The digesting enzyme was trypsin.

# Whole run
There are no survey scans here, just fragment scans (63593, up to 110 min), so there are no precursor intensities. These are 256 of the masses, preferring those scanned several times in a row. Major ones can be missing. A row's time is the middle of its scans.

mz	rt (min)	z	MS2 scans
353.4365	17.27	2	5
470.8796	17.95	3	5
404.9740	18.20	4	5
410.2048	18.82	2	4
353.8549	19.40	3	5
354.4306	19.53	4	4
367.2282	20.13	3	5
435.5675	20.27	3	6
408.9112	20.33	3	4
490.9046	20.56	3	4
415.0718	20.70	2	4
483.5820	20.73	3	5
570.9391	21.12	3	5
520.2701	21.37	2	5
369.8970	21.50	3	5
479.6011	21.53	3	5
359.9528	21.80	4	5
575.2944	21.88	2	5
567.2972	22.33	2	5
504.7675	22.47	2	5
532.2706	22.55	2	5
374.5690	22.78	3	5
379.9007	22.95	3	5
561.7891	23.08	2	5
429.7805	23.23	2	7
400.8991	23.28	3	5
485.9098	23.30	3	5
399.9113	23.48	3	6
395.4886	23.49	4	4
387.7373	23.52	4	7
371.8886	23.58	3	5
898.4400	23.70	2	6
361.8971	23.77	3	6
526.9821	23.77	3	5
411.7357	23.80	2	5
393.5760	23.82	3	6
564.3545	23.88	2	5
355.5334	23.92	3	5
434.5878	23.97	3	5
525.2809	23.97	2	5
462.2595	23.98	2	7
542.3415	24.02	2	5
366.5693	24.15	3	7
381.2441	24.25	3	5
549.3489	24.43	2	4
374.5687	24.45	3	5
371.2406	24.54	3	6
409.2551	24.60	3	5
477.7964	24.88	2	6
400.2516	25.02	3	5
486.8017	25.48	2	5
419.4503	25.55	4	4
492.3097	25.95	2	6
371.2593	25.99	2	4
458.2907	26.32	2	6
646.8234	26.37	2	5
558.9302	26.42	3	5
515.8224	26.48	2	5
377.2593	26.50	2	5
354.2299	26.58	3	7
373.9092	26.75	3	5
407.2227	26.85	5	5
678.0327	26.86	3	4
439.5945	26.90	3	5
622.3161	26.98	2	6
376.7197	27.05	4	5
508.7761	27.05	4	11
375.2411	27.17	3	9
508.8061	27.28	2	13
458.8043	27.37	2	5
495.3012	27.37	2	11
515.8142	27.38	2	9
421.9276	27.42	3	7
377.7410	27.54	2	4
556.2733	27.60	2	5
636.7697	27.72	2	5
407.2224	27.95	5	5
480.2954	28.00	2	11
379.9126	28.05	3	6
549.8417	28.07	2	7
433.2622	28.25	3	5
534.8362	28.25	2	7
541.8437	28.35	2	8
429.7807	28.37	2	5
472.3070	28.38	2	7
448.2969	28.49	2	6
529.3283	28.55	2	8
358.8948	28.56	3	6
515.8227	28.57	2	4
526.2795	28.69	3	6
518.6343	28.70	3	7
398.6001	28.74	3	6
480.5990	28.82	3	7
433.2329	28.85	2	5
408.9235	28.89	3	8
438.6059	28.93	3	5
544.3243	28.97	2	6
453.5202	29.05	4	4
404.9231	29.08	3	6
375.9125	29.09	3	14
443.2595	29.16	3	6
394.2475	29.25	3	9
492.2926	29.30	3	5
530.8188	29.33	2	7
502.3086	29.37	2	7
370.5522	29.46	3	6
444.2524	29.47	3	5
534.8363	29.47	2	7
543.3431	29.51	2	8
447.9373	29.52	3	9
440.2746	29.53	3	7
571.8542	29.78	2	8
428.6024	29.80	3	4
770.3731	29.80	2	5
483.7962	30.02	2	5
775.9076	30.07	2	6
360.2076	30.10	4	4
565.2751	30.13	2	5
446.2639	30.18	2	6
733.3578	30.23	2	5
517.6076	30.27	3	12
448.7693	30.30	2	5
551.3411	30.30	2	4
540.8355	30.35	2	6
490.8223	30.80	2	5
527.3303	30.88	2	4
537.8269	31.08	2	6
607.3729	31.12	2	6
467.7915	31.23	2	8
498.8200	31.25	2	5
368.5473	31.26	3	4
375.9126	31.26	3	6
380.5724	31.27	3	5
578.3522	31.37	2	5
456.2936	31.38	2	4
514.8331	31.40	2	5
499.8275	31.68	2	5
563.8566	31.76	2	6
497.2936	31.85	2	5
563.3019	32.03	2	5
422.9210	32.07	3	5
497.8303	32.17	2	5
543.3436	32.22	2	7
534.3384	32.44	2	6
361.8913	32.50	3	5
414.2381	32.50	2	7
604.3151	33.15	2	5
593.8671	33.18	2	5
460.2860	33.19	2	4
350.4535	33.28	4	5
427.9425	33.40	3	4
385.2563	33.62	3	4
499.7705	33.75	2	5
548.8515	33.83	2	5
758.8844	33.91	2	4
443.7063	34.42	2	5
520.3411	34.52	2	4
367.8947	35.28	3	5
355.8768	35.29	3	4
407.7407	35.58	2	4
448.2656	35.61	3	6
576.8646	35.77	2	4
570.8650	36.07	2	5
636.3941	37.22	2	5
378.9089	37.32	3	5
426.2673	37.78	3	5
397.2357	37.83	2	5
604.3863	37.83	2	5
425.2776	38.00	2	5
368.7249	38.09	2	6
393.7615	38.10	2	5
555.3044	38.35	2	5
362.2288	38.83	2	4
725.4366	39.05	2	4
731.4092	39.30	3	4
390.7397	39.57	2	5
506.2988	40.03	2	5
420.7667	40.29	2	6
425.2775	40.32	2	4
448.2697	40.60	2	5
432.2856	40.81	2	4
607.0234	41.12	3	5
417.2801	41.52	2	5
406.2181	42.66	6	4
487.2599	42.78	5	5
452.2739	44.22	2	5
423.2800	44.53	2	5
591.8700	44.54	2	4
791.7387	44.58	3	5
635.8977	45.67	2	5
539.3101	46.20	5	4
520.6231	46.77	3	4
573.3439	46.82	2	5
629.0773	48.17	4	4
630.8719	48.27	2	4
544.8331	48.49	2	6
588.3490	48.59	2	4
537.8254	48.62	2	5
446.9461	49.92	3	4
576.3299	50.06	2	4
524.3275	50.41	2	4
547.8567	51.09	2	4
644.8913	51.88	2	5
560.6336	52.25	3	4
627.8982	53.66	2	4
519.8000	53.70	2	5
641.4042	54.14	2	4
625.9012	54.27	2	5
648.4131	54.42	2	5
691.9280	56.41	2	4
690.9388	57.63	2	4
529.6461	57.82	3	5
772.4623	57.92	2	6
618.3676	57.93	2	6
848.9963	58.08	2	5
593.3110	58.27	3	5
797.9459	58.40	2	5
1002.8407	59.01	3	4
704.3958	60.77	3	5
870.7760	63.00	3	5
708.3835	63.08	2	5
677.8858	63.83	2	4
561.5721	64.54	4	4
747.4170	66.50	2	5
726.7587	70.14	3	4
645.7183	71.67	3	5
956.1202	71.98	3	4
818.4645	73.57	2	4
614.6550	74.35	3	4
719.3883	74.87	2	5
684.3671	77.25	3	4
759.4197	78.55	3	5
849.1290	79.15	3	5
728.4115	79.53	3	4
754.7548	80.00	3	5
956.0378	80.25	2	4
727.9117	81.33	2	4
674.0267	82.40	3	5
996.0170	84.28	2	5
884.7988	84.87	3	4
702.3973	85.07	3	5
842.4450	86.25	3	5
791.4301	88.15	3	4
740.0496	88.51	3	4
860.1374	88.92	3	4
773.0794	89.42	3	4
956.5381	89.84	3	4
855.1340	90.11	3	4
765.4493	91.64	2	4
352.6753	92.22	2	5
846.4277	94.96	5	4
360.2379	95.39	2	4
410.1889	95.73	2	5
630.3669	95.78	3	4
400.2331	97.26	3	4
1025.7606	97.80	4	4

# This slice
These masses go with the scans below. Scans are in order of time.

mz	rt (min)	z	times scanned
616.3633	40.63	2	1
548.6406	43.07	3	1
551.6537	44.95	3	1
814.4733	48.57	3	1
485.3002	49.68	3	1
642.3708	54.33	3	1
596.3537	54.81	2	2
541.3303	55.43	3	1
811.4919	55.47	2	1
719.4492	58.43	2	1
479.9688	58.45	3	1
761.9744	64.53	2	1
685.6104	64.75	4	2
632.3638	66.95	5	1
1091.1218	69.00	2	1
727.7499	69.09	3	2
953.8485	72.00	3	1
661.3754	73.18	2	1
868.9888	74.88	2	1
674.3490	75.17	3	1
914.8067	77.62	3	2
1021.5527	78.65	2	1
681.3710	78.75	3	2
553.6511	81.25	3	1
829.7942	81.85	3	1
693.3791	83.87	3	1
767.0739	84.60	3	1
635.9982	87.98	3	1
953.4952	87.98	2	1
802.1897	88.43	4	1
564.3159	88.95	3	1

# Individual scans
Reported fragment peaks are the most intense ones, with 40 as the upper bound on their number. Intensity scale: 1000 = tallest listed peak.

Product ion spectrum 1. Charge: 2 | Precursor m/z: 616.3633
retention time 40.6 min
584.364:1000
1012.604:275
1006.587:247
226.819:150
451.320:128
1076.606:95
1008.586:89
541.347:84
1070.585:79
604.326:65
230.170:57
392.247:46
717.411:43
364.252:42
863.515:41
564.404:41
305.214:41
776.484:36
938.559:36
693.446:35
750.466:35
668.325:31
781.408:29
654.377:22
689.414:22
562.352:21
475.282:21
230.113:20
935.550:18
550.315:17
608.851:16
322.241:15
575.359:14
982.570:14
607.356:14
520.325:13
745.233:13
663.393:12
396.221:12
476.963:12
Matched peaks: {"y1": 451.320, "y2": 564.404, "whole tag": 305.214, "y3": 693.446, "b6": 668.325, "b7": 781.408, "p-H2O^2": 607.356}
Best candidate: [+42.0106]-SNVPVELK[+304.2071]
ID confidence: unlikely, 35%
Other possibilities: something else (likely, 65%)

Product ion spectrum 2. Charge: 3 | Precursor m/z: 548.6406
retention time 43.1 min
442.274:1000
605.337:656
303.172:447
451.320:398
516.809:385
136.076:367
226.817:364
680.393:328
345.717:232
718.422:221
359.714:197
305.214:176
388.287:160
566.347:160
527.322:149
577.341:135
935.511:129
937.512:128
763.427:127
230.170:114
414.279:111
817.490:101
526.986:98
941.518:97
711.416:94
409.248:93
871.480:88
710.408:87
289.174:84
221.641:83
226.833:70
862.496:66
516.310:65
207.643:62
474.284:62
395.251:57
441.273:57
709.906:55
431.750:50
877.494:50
Matched peaks: {"b1": 442.274, "b2": 605.337, "b2^2": 303.172, "y1": 451.320, "Y immonium": 136.076, "y3": 680.393, "b3": 718.422, "b3^2": 359.714, "whole tag": 305.214, "y2": 566.347, "a2": 577.341, "y4-CH4SO": 763.427, "a1": 414.279, "b4": 817.490, "b4^2": 409.248, "b1^2": 221.641, "y5-CH4SO": 862.496}
Best candidate: [+304.2071]-HYIVM[+15.9949]NDK[+304.2071]
ID confidence: confident, 99%

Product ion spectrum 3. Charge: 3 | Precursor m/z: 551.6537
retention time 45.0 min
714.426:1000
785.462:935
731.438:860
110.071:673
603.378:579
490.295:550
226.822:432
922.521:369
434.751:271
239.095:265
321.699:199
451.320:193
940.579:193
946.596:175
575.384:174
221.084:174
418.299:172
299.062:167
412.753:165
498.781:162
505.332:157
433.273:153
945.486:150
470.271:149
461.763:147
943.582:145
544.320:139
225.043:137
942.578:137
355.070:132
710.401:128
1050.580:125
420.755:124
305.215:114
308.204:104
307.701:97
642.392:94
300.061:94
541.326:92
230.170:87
Matched peaks: {"y6": 714.426, "y7": 785.462, "b4": 731.438, "H immonium": 110.071, "b3": 603.378, "b2": 490.295, "y8": 922.521, "b5^2": 434.751, "a3": 575.384, "b7^2": 498.781, "b1": 433.273, "b6^2": 470.271, "y8^2": 461.763, "y4": 544.320, "y9": 1050.580, "whole tag": 305.215}
Best candidate: [+304.2071]-QGIQHAGLLQQR
ID confidence: confident, 99%

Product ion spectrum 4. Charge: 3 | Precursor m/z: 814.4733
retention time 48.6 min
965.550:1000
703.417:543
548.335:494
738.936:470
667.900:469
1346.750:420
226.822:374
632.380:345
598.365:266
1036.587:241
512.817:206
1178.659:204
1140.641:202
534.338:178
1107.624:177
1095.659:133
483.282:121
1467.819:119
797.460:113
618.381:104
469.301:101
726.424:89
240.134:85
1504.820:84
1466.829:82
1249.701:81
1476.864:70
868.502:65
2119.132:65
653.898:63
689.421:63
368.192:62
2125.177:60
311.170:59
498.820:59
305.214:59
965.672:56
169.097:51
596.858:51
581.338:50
Matched peaks: {"y10": 965.550, "b9^2": 703.417, "b5^2": 548.335, "b10^2": 738.936, "b8^2": 667.900, "y15": 1346.750, "b7^2": 632.380, "y6": 598.365, "y11": 1036.587, "b4^2": 512.817, "y13": 1178.659, "y12": 1107.624, "b5": 1095.659, "y10^2": 483.282, "y8": 797.460, "b3^2": 469.301, "y7": 726.424, "APA internal": 240.134, "y17": 1504.820, "y14": 1249.701, "b10": 1476.864, "y9": 868.502, "PAAQ internal": 368.192, "APAA internal": 311.170, "whole tag": 305.214, "AP internal": 169.097, "b6^2": 596.858, "y6-NH3": 581.338}
Best candidate: [+304.2071]-AK[+304.2071]ESAPAAAAPAAQPALAAR
ID confidence: confident, 99%

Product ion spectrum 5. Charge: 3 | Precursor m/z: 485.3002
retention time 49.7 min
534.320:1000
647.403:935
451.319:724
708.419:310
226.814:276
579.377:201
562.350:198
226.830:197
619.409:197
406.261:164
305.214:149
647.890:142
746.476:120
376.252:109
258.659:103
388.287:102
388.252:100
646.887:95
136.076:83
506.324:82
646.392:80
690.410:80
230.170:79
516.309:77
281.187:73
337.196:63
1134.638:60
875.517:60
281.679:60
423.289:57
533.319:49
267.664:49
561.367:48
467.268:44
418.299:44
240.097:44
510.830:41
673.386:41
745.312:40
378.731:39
Matched peaks: {"b2": 534.320, "b3": 647.403, "y1": 451.319, "y3": 708.419, "y2": 579.377, "y2-NH3": 562.350, "a3": 619.409, "b1": 406.261, "whole tag": 305.214, "b4": 746.476, "a2": 506.324, "y3-H2O": 690.410, "b2-H2O": 516.309, "b5": 875.517, "y2-NH3^2": 281.679, "y2-H2O": 561.367}
Best candidate: [+304.2071]-TQLVEQK[+304.2071]
ID confidence: confident, 99%

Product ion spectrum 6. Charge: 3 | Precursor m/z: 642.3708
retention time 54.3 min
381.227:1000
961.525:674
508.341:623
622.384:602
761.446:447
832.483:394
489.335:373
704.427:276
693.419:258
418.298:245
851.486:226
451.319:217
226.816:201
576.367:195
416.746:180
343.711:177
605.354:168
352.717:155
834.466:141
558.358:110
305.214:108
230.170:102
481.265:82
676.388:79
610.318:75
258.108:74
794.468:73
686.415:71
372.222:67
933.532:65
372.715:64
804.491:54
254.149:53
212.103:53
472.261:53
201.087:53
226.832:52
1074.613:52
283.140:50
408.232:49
Matched peaks: {"b7": 961.525, "y2": 508.341, "y3": 622.384, "b5": 761.446, "b6": 832.483, "b2": 489.335, "b4": 704.427, "y4": 693.419, "b1": 418.298, "y6": 851.486, "y1": 451.319, "b3": 576.367, "y3-NH3": 605.354, "y6-NH3": 834.466, "b3-H2O": 558.358, "whole tag": 305.214, "y4-NH3": 676.388, "GAE internal": 258.108, "y5": 794.468, "b4-H2O": 686.415, "a7": 933.532, "a6": 804.491, "AE internal": 201.087, "b8": 1074.613}
Best candidate: [+304.2071]-LASQGAELGTANGK[+304.2071]
ID confidence: confident, 99%

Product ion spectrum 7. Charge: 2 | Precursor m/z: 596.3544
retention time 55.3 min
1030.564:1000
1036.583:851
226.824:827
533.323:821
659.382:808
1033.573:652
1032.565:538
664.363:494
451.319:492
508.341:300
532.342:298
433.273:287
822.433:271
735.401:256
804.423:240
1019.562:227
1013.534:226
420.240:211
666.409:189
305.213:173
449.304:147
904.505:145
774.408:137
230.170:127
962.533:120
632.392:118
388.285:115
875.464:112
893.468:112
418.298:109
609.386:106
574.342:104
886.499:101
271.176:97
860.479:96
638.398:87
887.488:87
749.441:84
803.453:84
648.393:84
Matched peaks: {"b2": 533.323, "y6": 659.382, "whole tag": 305.213, "b6": 904.505, "y7": 774.408, "b3": 632.392, "b1": 418.298, "b6-H2O": 886.499, "y2-NH3": 271.176, "b6-NH3": 887.488, "b5": 803.453}
Best candidate: [+304.2071]-LDVNGTLR
ID confidence: likely, 80%
Other possibilities: something else (unlikely, 20%)
Apparently also in the isolation window: [+304.2071]-DLMASAQTGTGK[+304.2071] [z=3] - y1 451.319, y2 508.341, y3 609.386, b3 664.363, y4 666.409, b4 735.401, b5 822.433, b6 893.468

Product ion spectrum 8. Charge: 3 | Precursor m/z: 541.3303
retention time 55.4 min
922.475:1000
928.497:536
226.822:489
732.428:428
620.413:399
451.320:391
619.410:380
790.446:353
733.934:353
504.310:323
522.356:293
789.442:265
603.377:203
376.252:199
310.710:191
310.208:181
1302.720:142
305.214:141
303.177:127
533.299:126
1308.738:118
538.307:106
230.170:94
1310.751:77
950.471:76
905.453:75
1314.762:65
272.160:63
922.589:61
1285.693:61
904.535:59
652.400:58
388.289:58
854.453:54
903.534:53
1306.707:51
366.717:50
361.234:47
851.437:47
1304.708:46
Matched peaks: {"b4": 732.428, "y1": 451.320, "y3": 619.410, "b2": 504.310, "y2": 522.356, "b5": 789.442, "b3": 603.377, "b1": 376.252, "y3^2": 310.208, "whole tag": 305.214, "GLT internal": 272.160}
Best candidate: [+304.2071]-AQVEGLTPAK[+304.2071]
ID confidence: confident, 99%

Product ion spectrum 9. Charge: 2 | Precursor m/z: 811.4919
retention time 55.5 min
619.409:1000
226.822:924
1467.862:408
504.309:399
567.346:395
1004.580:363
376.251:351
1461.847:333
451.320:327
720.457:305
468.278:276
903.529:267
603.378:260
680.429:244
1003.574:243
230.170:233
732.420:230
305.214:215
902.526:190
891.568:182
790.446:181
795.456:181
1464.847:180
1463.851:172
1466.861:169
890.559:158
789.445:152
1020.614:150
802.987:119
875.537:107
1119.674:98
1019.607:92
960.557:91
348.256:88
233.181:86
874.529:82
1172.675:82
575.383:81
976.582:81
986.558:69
Same neutral mass as scan 8, at another charge and at about the same time. Recurring here: scan 8's b1, b2, b3, b4, b5, y1 and y3.
Matched peaks: {"y3": 619.409, "b2": 504.309, "b1": 376.251, "y1": 451.320, "y4": 720.457, "b3": 603.378, "b7": 1003.574, "b4": 732.420, "whole tag": 305.214, "b6": 902.526, "y6": 890.559, "b5": 789.445, "y7": 1019.607, "a1": 348.256, "a6": 874.529, "a3": 575.383}
Best candidate: [+304.2071]-AQVEGLTPAK[+304.2071]
ID confidence: confident, 99%

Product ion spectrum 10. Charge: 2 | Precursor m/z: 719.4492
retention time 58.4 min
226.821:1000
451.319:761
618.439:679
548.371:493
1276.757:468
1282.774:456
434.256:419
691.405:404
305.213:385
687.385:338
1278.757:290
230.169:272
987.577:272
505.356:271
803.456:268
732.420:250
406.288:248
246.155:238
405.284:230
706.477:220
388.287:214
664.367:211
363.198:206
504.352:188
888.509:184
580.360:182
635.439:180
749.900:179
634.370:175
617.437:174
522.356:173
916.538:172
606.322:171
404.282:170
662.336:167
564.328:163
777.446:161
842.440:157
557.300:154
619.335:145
Matched peaks: {"y1": 451.319, "b1": 434.256, "whole tag": 305.213, "b7": 987.577, "b5": 803.456, "b4": 732.420, "y4": 706.477, "y3": 635.439, "y2": 522.356, "b6": 916.538, "b3": 619.335}
Best candidate: [+304.2071]-EQGLALAK[+304.2071]
ID confidence: confident, 99%

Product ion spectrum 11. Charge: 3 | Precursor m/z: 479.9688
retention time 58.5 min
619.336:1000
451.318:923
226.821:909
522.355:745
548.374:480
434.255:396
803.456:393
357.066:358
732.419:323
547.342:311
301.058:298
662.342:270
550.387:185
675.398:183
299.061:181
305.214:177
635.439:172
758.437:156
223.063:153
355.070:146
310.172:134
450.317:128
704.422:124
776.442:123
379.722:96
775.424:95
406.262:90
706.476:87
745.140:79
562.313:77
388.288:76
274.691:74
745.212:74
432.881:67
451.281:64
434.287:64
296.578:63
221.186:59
The same neutral mass as scan 10, in a different charge state and at about the same time. The peaks in common include that scan's b1, b3, b4, b5, y1, y2, y3 and y4.
Matched peaks: {"b3": 619.336, "y1": 451.318, "y2": 522.355, "b1": 434.255, "b5": 803.456, "b4": 732.419, "whole tag": 305.214, "y3": 635.439, "a4": 704.422, "a1": 406.262, "y4": 706.476, "b2": 562.313, "y1-NH3": 434.287}
Best candidate: [+304.2071]-EQGLALAK[+304.2071]
ID confidence: confident, 99%

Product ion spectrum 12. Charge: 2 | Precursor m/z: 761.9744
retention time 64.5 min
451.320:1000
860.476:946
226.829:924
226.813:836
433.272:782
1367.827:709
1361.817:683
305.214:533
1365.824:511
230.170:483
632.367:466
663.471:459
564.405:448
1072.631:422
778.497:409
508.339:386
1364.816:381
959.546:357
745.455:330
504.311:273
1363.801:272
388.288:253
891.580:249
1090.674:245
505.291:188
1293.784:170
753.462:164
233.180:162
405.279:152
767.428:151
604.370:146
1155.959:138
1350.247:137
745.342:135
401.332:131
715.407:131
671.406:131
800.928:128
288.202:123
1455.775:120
Matched peaks: {"y1": 451.320, "b5": 860.476, "b1": 433.272, "whole tag": 305.214, "b3": 632.367, "y3": 663.471, "y2": 564.405, "b7": 1072.631, "y4": 778.497, "b6": 959.546, "b4": 745.455, "b2": 504.311, "y5": 891.580, "y7": 1090.674, "p-NH3^2": 753.462, "a1": 405.279, "a3": 604.370}
Best candidate: [+304.2071]-QAQLDVLK[+304.2071]
ID confidence: confident, 99%

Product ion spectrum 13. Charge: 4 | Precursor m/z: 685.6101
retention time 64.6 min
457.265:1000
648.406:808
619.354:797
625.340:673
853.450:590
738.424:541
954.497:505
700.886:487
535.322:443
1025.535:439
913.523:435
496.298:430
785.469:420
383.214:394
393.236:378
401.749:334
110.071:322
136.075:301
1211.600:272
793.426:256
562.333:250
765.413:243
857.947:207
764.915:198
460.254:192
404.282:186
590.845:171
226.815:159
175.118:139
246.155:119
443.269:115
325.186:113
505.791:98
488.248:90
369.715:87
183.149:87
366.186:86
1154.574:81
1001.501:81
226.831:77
Matched peaks: {"b5^2": 457.265, "b3": 648.406, "b9^2": 619.354, "y5": 625.340, "y7": 853.450, "y6": 738.424, "y8": 954.497, "b10^2": 700.886, "b2": 535.322, "y9": 1025.535, "b5": 913.523, "y4": 496.298, "b4": 785.469, "y3": 383.214, "b4^2": 393.236, "H immonium": 110.071, "Y immonium": 136.075, "y11": 1211.600, "b12^2": 793.426, "b7^2": 562.333, "b11^2 13C": 765.413, "b13^2": 857.947, "b11^2": 764.915, "b1": 404.282, "b8^2": 590.845, "y1": 175.118, "y2": 246.155, "PLGG internal": 325.186, "b6^2": 505.791, "PLGGY internal": 488.248, "y6^2": 369.715, "y3-NH3": 366.186, "y10": 1154.574, "b16^2": 1001.501}
Best candidate: [+304.2071]-VMIHQPLGGYQGQ[+0.9840]ATDIEIHAR
ID confidence: confident, 99%

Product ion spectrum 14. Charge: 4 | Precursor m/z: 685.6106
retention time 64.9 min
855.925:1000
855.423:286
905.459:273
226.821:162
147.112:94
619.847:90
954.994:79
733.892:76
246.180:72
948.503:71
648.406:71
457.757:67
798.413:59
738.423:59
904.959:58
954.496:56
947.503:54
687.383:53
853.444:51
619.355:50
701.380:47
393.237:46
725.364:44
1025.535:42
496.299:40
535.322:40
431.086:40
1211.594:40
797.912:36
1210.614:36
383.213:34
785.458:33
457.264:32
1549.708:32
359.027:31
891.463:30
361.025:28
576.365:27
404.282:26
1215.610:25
Same precursor as scan 13 and at about the same time. A modification may sit on another residue here, which would move the fragments between the two sites. Shared peaks include that scan's b4, b4^2, y3, y4, y6, y7, y8 and y9.
Matched peaks: {"y16-H2O^2": 855.925, "b9^2": 619.847, "b3": 648.406, "b5^2": 457.757, "y6": 738.423, "y8": 954.496, "y7": 853.444, "b10^2": 701.380, "b4^2": 393.237, "y9": 1025.535, "y4": 496.299, "b2": 535.322, "y11": 1210.614, "y3": 383.213, "b4": 785.458, "b1": 404.282}
Best candidate: [+304.2071]-VMIHQ[+0.9840]PLGGYQGQATDIEIHAR
ID confidence: likely, 70%
Other possibilities: [+304.2071]-VMIHQPLGGYQ[+0.9840]GQATDIEIHAR (unlikely, 10%); [+304.2071]-VMIHQPLGGYQGQ[+0.9840]ATDIEIHAR (unlikely, 10%)
The peaks do not settle the modification site.

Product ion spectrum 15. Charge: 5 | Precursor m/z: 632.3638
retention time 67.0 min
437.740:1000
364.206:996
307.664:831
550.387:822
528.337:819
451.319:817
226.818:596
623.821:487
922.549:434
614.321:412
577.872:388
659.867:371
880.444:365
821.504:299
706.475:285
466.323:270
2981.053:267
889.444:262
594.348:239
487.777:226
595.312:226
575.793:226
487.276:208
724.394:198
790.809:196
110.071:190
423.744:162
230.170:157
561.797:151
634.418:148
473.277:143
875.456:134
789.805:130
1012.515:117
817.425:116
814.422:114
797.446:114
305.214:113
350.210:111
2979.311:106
Matched peaks: {"y4^2": 528.337, "y1": 451.319, "y5^2": 577.872, "b6^2": 659.867, "b11-H2O^2": 880.444, "b11^2": 889.444, "b5^2": 594.348, "b7^2": 724.394, "y6^2": 634.418, "b9^2": 817.425, "whole tag": 305.214}
Best candidate: [+304.2071]-EK[+304.2071]YTGMEADGSLLVGDK[+304.2071]K[+304.2071]
ID confidence: confident, 99%

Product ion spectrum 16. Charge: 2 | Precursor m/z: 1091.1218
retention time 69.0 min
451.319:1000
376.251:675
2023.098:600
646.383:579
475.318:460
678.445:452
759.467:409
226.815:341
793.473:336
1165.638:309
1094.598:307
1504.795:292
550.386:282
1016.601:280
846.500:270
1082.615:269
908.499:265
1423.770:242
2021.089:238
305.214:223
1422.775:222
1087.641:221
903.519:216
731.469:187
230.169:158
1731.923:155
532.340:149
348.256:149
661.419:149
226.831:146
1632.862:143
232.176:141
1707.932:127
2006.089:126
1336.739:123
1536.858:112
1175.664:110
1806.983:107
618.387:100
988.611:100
Matched peaks: {"y1": 451.319, "b1": 376.251, "b4": 646.383, "b2": 475.318, "y3": 678.445, "b5": 759.467, "y4": 793.473, "y8": 1165.638, "y7": 1094.598, "y2": 550.386, "b8": 1016.601, "b6": 846.500, "p-NH3^2": 1082.615, "y5": 908.499, "y11 13C": 1423.770, "whole tag": 305.214, "y11": 1422.775, "b9": 1087.641, "b7": 903.519, "a5": 731.469, "b3": 532.340, "a1": 348.256, "y3-NH3": 661.419, "y13-NH3": 1632.862, "a4": 618.387, "a8": 988.611}
Best candidate: [+304.2071]-AVGNISGIASVDDQVK[+304.2071]
ID confidence: confident, 99%

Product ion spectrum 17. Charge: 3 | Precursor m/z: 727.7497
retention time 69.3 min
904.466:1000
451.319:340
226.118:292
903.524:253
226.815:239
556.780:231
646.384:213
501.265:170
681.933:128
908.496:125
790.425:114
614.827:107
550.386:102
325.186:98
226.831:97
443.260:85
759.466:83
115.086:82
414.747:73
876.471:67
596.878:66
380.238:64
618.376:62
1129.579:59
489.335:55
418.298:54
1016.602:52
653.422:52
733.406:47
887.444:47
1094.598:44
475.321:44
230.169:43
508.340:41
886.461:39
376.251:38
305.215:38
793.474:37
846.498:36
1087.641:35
Same neutral mass as scan 16, at another charge and at about the same time. Shared peaks include that scan's b7, b8, b9, y1, y2, y4, y5 and y7.
Matched peaks: {"y1": 451.319, "b7": 903.524, "b4": 646.384, "y5": 908.496, "y2": 550.386, "b5": 759.466, "b8": 1016.602, "y7": 1094.598, "b2": 475.321, "b1": 376.251, "whole tag": 305.215, "y4": 793.474, "b6": 846.498, "b9": 1087.641}
Best candidate: [+304.2071]-AVGNISGIASVDDQVK[+304.2071]
ID confidence: confident, 99%

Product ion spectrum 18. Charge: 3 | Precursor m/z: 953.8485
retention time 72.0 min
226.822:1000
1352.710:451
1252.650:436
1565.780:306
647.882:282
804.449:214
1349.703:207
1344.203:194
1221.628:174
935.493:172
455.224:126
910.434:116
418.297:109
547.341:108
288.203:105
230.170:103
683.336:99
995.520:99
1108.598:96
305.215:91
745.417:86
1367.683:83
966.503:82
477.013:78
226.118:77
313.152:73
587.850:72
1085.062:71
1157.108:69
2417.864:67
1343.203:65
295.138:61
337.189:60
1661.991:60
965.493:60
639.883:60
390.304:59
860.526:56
Matched peaks: {"y11": 1252.650, "y14": 1565.780, "b7^2": 647.882, "b10^2": 804.449, "y20^2": 1221.628, "b1": 418.297, "b2": 547.341, "y2": 288.203, "y8": 995.520, "y9": 1108.598, "whole tag": 305.215, "y6": 745.417, "y12": 1367.683, "y17^2": 1085.062, "y19^2": 1157.108, "b20^2": 1343.203, "a1": 390.304}
Best candidate: [+304.2071]-IEGSGNK[+304.2071]PTN[+0.9840]GSLSYTLENLR
ID confidence: confident, 99%

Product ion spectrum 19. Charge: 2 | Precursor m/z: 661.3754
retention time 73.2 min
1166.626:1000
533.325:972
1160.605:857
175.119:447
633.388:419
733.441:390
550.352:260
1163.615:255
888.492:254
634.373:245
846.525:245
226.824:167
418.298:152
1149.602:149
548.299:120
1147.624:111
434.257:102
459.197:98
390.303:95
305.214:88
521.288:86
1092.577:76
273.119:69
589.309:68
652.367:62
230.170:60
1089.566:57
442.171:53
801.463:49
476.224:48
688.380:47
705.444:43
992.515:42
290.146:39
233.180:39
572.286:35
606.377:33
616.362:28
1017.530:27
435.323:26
Matched peaks: {"y1": 175.119, "b4": 733.441, "y7": 888.492, "b3": 634.373, "b5": 846.525, "b7": 1147.624, "b1": 434.257, "y3-NH3": 459.197, "whole tag": 305.214, "b2": 521.288, "y2-NH3": 273.119, "y4": 589.309, "p-H2O^2": 652.367, "y6": 801.463, "y3": 476.224, "y5": 688.380, "a4": 705.444, "y2": 290.146, "y4-NH3": 572.286, "a3": 606.377, "b3-H2O": 616.362}
Best candidate: [+304.2071]-ESLVLWDR
ID confidence: confident, 99%

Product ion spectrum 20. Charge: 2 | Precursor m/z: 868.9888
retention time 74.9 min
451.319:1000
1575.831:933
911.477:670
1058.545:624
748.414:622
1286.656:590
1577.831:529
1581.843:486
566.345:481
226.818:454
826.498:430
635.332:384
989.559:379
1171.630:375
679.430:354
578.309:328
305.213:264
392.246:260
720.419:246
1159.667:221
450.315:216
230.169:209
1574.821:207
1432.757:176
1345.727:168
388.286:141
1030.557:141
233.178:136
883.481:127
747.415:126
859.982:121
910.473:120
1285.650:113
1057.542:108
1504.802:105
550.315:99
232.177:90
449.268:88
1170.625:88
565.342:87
Matched peaks: {"y1": 451.319, "b6": 911.477, "b7": 1058.545, "b5": 748.414, "b9": 1286.656, "y2": 566.345, "y4": 826.498, "b4": 635.332, "y5": 989.559, "b8": 1171.630, "y3": 679.430, "b3": 578.309, "whole tag": 305.213, "b1": 392.246, "a5": 720.419, "y7": 1159.667, "y9": 1345.727, "a7": 1030.557, "a6": 883.481, "p-H2O^2": 859.982, "a3": 550.315, "b2": 449.268}
Best candidate: [+304.2071]-SGEGLYFIDK[+304.2071]
ID confidence: confident, 99%

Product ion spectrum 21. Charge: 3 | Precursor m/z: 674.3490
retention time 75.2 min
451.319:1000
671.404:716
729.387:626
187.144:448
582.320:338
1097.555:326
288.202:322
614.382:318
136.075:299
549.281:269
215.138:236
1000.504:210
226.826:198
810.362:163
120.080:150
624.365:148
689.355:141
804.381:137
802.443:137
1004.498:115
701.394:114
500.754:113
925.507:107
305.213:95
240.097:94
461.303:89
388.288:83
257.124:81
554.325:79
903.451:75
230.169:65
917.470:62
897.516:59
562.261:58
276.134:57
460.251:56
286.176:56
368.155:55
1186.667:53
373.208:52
Matched peaks: {"y1": 451.319, "y3": 671.404, "a2": 187.144, "y2": 614.382, "Y immonium": 136.075, "b2": 215.138, "b9-NH3": 1000.504, "F immonium": 120.080, "y4": 802.443, "y6": 1004.498, "whole tag": 305.213, "QQ internal": 257.124, "y5": 917.470, "FQ internal": 276.134, "b3": 286.176, "b4": 373.208}
Best candidate: TIASFQQQLSDMGYK[+304.2071]
ID confidence: confident, 99%

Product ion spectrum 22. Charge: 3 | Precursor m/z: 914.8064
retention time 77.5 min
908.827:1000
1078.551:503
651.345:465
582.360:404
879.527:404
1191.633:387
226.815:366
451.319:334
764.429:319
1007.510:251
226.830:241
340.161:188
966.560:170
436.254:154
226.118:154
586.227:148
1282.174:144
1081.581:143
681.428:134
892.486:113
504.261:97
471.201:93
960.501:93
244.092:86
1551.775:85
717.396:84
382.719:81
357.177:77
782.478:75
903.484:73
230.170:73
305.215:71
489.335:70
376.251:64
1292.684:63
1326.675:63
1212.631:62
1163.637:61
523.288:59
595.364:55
Matched peaks: {"b7": 1078.551, "b3": 651.345, "y2": 582.360, "y5": 879.527, "b8": 1191.633, "y1": 451.319, "b4": 764.429, "b6": 1007.510, "PQN internal": 340.161, "y6": 966.560, "b1": 436.254, "PQ internal": 226.118, "PQNMD internal": 586.227, "y7": 1081.581, "y3": 681.428, "b5": 892.486, "PQNM internal": 471.201, "QD internal": 244.092, "y11": 1551.775, "IQD internal": 357.177, "y4": 782.478, "whole tag": 305.215, "y9": 1326.675, "y8": 1212.631, "a8": 1163.637, "b2": 523.288}
Best candidate: [+304.2071]-MSQIQDALPQNMDSPTVMK[+304.2071]
ID confidence: confident, 99%

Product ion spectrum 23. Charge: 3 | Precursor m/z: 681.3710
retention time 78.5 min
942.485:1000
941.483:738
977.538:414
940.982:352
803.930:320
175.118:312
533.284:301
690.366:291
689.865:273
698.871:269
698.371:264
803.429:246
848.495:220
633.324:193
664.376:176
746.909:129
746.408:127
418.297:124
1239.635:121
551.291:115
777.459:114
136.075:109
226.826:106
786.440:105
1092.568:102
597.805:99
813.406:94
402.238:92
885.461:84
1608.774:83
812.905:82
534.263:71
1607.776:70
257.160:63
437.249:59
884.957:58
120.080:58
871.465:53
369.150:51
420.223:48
Matched peaks: {"y8": 977.538, "b12^2 13C": 803.930, "y1": 175.118, "b7^2": 533.284, "b10^2 13C": 690.366, "b10^2": 689.865, "y11^2 13C": 698.871, "y11^2": 698.371, "b12^2": 803.429, "y7": 848.495, "b9^2": 633.324, "y5": 664.376, "b11^2 13C": 746.909, "b11^2": 746.408, "b1": 418.297, "y10": 1239.635, "y4": 551.291, "y6": 777.459, "Y immonium": 136.075, "b5-NH3": 786.440, "y9": 1092.568, "b8^2": 597.805, "y14^2 13C": 813.406, "b5^2": 402.238, "b13^2 13C": 885.461, "y14-NH3 13C": 1608.774, "y14^2": 812.905, "y4-NH3": 534.263, "y14-NH3": 1607.776, "y2-NH3": 257.160, "y3": 437.249, "b13^2": 884.957, "F immonium": 120.080, "y3-NH3": 420.223}
Best candidate: [+304.2071]-IGGDRFDEAIINYVR
ID confidence: confident, 99%

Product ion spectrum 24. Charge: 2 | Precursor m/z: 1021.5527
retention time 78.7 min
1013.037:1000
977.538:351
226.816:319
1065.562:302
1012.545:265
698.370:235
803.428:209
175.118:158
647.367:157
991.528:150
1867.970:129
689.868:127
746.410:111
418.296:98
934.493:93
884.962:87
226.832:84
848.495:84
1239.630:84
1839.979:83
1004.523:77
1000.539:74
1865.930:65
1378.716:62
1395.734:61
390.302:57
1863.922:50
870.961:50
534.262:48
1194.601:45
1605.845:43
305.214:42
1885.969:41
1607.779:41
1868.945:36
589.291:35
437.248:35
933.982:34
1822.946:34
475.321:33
The same neutral mass as scan 23, in a different charge state and at about the same time. Recurring here: that scan's b12^2, b13^2, y1, y3, y7, y8, y10 and y11^2.
Matched peaks: {"p-NH3^2": 1013.037, "y8": 977.538, "b7": 1065.562, "p-H2O^2": 1012.545, "y11^2": 698.370, "b12^2": 803.428, "y1": 175.118, "b4": 647.367, "b14": 1867.970, "b10^2": 689.868, "b11^2": 746.410, "b1": 418.296, "b14^2": 934.493, "b13^2": 884.962, "y7": 848.495, "y10": 1239.630, "a14": 1839.979, "b10": 1378.716, "y11": 1395.734, "a1": 390.302, "y4-NH3": 534.262, "b8": 1194.601, "b12": 1605.845, "whole tag": 305.214, "y14-NH3": 1607.779, "b8-NH3^2": 589.291, "y3": 437.248, "b2": 475.321}
Best candidate: [+304.2071]-IGGDRFDEAIINYVR
ID confidence: confident, 99%

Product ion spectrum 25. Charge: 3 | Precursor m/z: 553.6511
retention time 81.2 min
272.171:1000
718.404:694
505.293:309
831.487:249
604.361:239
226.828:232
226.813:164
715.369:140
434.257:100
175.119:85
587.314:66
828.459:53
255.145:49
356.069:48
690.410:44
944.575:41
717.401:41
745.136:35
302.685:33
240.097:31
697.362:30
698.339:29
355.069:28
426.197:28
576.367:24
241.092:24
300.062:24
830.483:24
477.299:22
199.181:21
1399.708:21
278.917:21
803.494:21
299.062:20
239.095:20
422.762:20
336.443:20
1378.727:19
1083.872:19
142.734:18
Matched peaks: {"y2": 272.171, "b4": 718.404, "b2": 505.293, "b5": 831.487, "b3": 604.361, "y6": 715.369, "b1": 434.257, "y1": 175.119, "y5": 587.314, "y7": 828.459, "y2-NH3": 255.145, "a4": 690.410, "b6": 944.575, "y6-H2O": 697.362, "y6-NH3": 698.339, "a3": 576.367, "a2": 477.299, "a5": 803.494}
Best candidate: [+304.2071]-EAVNLIQSLDPR
ID confidence: confident, 99%

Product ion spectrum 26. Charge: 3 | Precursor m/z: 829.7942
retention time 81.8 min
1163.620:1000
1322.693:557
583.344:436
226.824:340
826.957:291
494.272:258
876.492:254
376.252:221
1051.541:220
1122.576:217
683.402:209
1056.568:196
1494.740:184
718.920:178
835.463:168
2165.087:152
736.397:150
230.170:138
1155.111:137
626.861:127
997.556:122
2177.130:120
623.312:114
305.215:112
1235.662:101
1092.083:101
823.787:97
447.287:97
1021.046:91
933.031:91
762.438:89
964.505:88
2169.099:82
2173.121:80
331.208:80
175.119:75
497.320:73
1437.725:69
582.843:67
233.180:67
Matched peaks: {"y12": 1322.693, "b6^2": 583.344, "b11^2": 826.957, "y4": 494.272, "b12^2": 876.492, "b1": 376.252, "y9": 1051.541, "y10": 1122.576, "b8^2": 683.402, "y17^2": 1056.568, "y14": 1494.740, "b9^2": 718.920, "y7": 835.463, "y6": 736.397, "b7^2": 626.861, "b14^2": 997.556, "y5": 623.312, "whole tag": 305.215, "y11": 1235.662, "p-H2O^3": 823.787, "b2": 447.287, "y16^2": 1021.046, "b13^2": 933.031, "b10^2": 762.438, "y8": 964.505, "y3": 331.208, "y1": 175.119, "b4^2": 497.320, "y13": 1437.725}
Best candidate: [+304.2071]-AANK[+304.2071]GDSLASEVIEYVGR
ID confidence: confident, 99%

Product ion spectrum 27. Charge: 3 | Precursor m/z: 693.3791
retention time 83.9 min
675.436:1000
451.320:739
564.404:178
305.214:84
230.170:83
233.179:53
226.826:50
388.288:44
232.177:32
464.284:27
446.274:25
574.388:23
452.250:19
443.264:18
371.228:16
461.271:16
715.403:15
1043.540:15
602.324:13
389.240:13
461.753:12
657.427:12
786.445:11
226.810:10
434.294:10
Matched peaks: {"whole tag": 305.214, "b1": 452.250, "y6": 715.403, "y9": 1043.540, "y5": 602.324, "y7": 786.445}
Best candidate: [+304.2071]-M[+15.9949]LQQTIEQALLEQGR
ID confidence: probable, 90%

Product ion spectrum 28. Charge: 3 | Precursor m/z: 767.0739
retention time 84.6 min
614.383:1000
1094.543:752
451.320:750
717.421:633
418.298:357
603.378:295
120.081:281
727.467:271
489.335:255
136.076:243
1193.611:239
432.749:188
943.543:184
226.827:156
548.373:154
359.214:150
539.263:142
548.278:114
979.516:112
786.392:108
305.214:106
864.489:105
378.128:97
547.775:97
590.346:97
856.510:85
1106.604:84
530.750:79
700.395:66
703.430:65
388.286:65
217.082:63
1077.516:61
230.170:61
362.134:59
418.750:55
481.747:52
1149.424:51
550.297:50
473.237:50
Matched peaks: {"y2": 614.383, "b7": 1094.543, "y1": 451.320, "b4": 717.421, "b1": 418.298, "b3": 603.378, "F immonium": 120.081, "y3": 727.467, "b2": 489.335, "Y immonium": 136.076, "b8": 1193.611, "y5": 943.543, "b6": 979.516, "whole tag": 305.214, "b5": 864.489, "FDD internal": 378.128, "y4": 856.510, "y6": 1106.604, "b4-NH3": 700.395, "SE internal": 217.082, "b7-NH3": 1077.516}
Best candidate: [+304.2071]-LANNFDDVYSELYK[+304.2071]
ID confidence: confident, 99%

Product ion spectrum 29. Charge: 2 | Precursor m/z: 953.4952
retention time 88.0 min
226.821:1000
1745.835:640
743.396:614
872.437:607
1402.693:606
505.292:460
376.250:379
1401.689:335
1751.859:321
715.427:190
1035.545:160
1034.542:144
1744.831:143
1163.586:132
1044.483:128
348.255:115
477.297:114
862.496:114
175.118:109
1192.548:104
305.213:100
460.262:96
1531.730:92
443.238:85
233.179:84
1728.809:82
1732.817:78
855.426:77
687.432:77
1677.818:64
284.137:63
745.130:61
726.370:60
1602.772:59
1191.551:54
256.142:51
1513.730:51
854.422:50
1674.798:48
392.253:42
Matched peaks: {"y5": 743.396, "y6": 872.437, "b2": 505.292, "b1": 376.250, "y11": 1401.689, "b4": 715.427, "b7 13C": 1035.545, "b7": 1034.542, "b8": 1163.586, "y8": 1044.483, "a1": 348.255, "a2": 477.297, "b5": 862.496, "y1": 175.118, "whole tag": 305.213, "y3": 460.262, "y3-NH3": 443.238, "a4": 687.432, "PW internal": 284.137, "y5-NH3": 726.370, "y9": 1191.551, "PW-CO internal": 256.142, "y6-H2O": 854.422}
Best candidate: [+304.2071]-AEPLFGDEPWWVR
ID confidence: confident, 99%

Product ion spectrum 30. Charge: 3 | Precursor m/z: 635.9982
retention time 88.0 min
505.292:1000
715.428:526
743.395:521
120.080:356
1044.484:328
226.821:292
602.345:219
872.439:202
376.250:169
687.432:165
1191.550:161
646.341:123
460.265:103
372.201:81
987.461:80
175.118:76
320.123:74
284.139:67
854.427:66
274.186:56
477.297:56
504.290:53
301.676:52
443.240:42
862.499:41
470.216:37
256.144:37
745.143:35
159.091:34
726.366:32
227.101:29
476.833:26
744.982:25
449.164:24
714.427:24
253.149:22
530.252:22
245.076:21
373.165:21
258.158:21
The same neutral mass as scan 29, at another charge and at about the same time. The peaks in common include that scan's b4, b5, y1, y3, y5, y6, y8 and y9.
Matched peaks: {"b2": 505.292, "b4": 715.428, "y5": 743.395, "F immonium": 120.080, "y8": 1044.484, "b3": 602.345, "y6": 872.439, "b1": 376.250, "a4": 687.432, "y9": 1191.550, "y4": 646.341, "y3": 460.265, "y5^2": 372.201, "y7": 987.461, "y1": 175.118, "FGD internal": 320.123, "PW internal": 284.139, "y6-H2O": 854.427, "y2": 274.186, "a2": 477.297, "y3-NH3": 443.240, "b5": 862.499, "PWW internal": 470.216, "PW-CO internal": 256.144, "W immonium": 159.091, "y5-NH3": 726.366, "EP internal": 227.101, "FGDE internal": 449.164, "DE internal": 245.076, "WW internal": 373.165}
Best candidate: [+304.2071]-AEPLFGDEPWWVR
ID confidence: confident, 99%

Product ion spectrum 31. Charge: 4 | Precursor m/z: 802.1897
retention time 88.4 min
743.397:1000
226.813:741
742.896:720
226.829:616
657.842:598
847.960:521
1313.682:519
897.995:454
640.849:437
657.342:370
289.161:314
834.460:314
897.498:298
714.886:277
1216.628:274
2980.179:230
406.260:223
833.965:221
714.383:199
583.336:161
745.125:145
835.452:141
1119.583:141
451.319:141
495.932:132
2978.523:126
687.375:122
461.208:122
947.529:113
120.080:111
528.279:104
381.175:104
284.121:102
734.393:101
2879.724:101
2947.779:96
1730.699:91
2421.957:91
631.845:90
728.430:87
Matched peaks: {"b8^2 13C": 743.397, "b8^2": 742.896, "b10^2": 847.960, "y12": 1313.682, "b11^2 13C": 897.995, "b6^2": 640.849, "y12^2": 657.342, "y2": 289.161, "b11^2": 897.498, "b7^2 13C": 714.886, "y11": 1216.628, "b1": 406.260, "b7^2": 714.383, "b5^2": 583.336, "y10": 1119.583, "y6": 687.375, "y4": 461.208, "F immonium": 120.080, "PPGE internal": 381.175, "PGE internal": 284.121, "b6-H2O^2": 631.845}
Best candidate: [+304.2071]-TPDDK[+304.2071]DFGPLVVPPGEVFLLGDNR
ID confidence: confident, 99%

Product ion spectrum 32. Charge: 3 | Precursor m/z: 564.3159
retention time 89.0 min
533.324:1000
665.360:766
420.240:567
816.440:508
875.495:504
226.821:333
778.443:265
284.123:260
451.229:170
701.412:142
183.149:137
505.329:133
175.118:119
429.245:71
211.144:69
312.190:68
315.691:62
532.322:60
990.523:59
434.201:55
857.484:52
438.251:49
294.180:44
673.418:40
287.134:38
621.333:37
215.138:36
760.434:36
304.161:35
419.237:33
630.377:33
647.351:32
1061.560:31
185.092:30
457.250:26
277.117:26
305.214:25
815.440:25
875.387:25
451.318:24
Matched peaks: {"b2": 533.324, "y5": 665.360, "b1": 420.240, "b5": 816.440, "y7": 875.495, "y6": 778.443, "PAD internal": 284.123, "y3": 451.229, "b4": 701.412, "LP-CO internal": 183.149, "a2": 505.329, "y1": 175.118, "y7-H2O^2": 429.245, "LP internal": 211.144, "PLT internal": 312.190, "y8": 990.523, "y3-NH3": 434.201, "y7-H2O": 857.484, "y7^2": 438.251, "PLT-H2O internal": 294.180, "a4": 673.418, "y2-NH3": 287.134, "LT internal": 215.138, "y6-H2O": 760.434, "y2": 304.161, "b3": 630.377, "y5-H2O": 647.351, "y9": 1061.560, "FE internal": 277.117, "whole tag": 305.214}
Best candidate: [+304.2071]-DLPADPLTLFER
ID confidence: confident, 99%

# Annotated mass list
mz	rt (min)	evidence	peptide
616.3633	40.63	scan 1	[+42.0106]-SNVPVELK[+304.2071] (only a guess)
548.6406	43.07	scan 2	[+304.2071]-HYIVM[+15.9949]NDK[+304.2071]
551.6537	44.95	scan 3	[+304.2071]-QGIQHAGLLQQR
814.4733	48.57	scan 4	[+304.2071]-AK[+304.2071]ESAPAAAAPAAQPALAAR
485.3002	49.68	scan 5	[+304.2071]-TQLVEQK[+304.2071]
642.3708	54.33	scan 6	[+304.2071]-LASQGAELGTANGK[+304.2071]
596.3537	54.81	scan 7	[+304.2071]-LDVNGTLR (uncertain)
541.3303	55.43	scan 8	[+304.2071]-AQVEGLTPAK[+304.2071]
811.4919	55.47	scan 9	[+304.2071]-AQVEGLTPAK[+304.2071]
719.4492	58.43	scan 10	[+304.2071]-EQGLALAK[+304.2071]
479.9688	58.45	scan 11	[+304.2071]-EQGLALAK[+304.2071]
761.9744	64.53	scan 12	[+304.2071]-QAQLDVLK[+304.2071]
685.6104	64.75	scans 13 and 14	[+304.2071]-VMIHQPLGGYQGQ[+0.9840]ATDIEIHAR
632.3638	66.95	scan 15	[+304.2071]-EK[+304.2071]YTGMEADGSLLVGDK[+304.2071]K[+304.2071]
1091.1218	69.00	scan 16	[+304.2071]-AVGNISGIASVDDQVK[+304.2071]
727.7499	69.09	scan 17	[+304.2071]-AVGNISGIASVDDQVK[+304.2071]
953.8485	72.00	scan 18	[+304.2071]-IEGSGNK[+304.2071]PTN[+0.9840]GSLSYTLENLR
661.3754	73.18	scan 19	[+304.2071]-ESLVLWDR
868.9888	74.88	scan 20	[+304.2071]-SGEGLYFIDK[+304.2071]
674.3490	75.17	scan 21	TIASFQQQLSDMGYK[+304.2071]
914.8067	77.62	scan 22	[+304.2071]-MSQIQDALPQNMDSPTVMK[+304.2071]
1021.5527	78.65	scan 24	[+304.2071]-IGGDRFDEAIINYVR
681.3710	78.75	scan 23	[+304.2071]-IGGDRFDEAIINYVR
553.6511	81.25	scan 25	[+304.2071]-EAVNLIQSLDPR
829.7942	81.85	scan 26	[+304.2071]-AANK[+304.2071]GDSLASEVIEYVGR
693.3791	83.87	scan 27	[+304.2071]-M[+15.9949]LQQTIEQALLEQGR
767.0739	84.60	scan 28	[+304.2071]-LANNFDDVYSELYK[+304.2071]
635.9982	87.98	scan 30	[+304.2071]-AEPLFGDEPWWVR
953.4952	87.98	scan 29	[+304.2071]-AEPLFGDEPWWVR
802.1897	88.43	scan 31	[+304.2071]-TPDDK[+304.2071]DFGPLVVPPGEVFLLGDNR
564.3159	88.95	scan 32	[+304.2071]-DLPADPLTLFER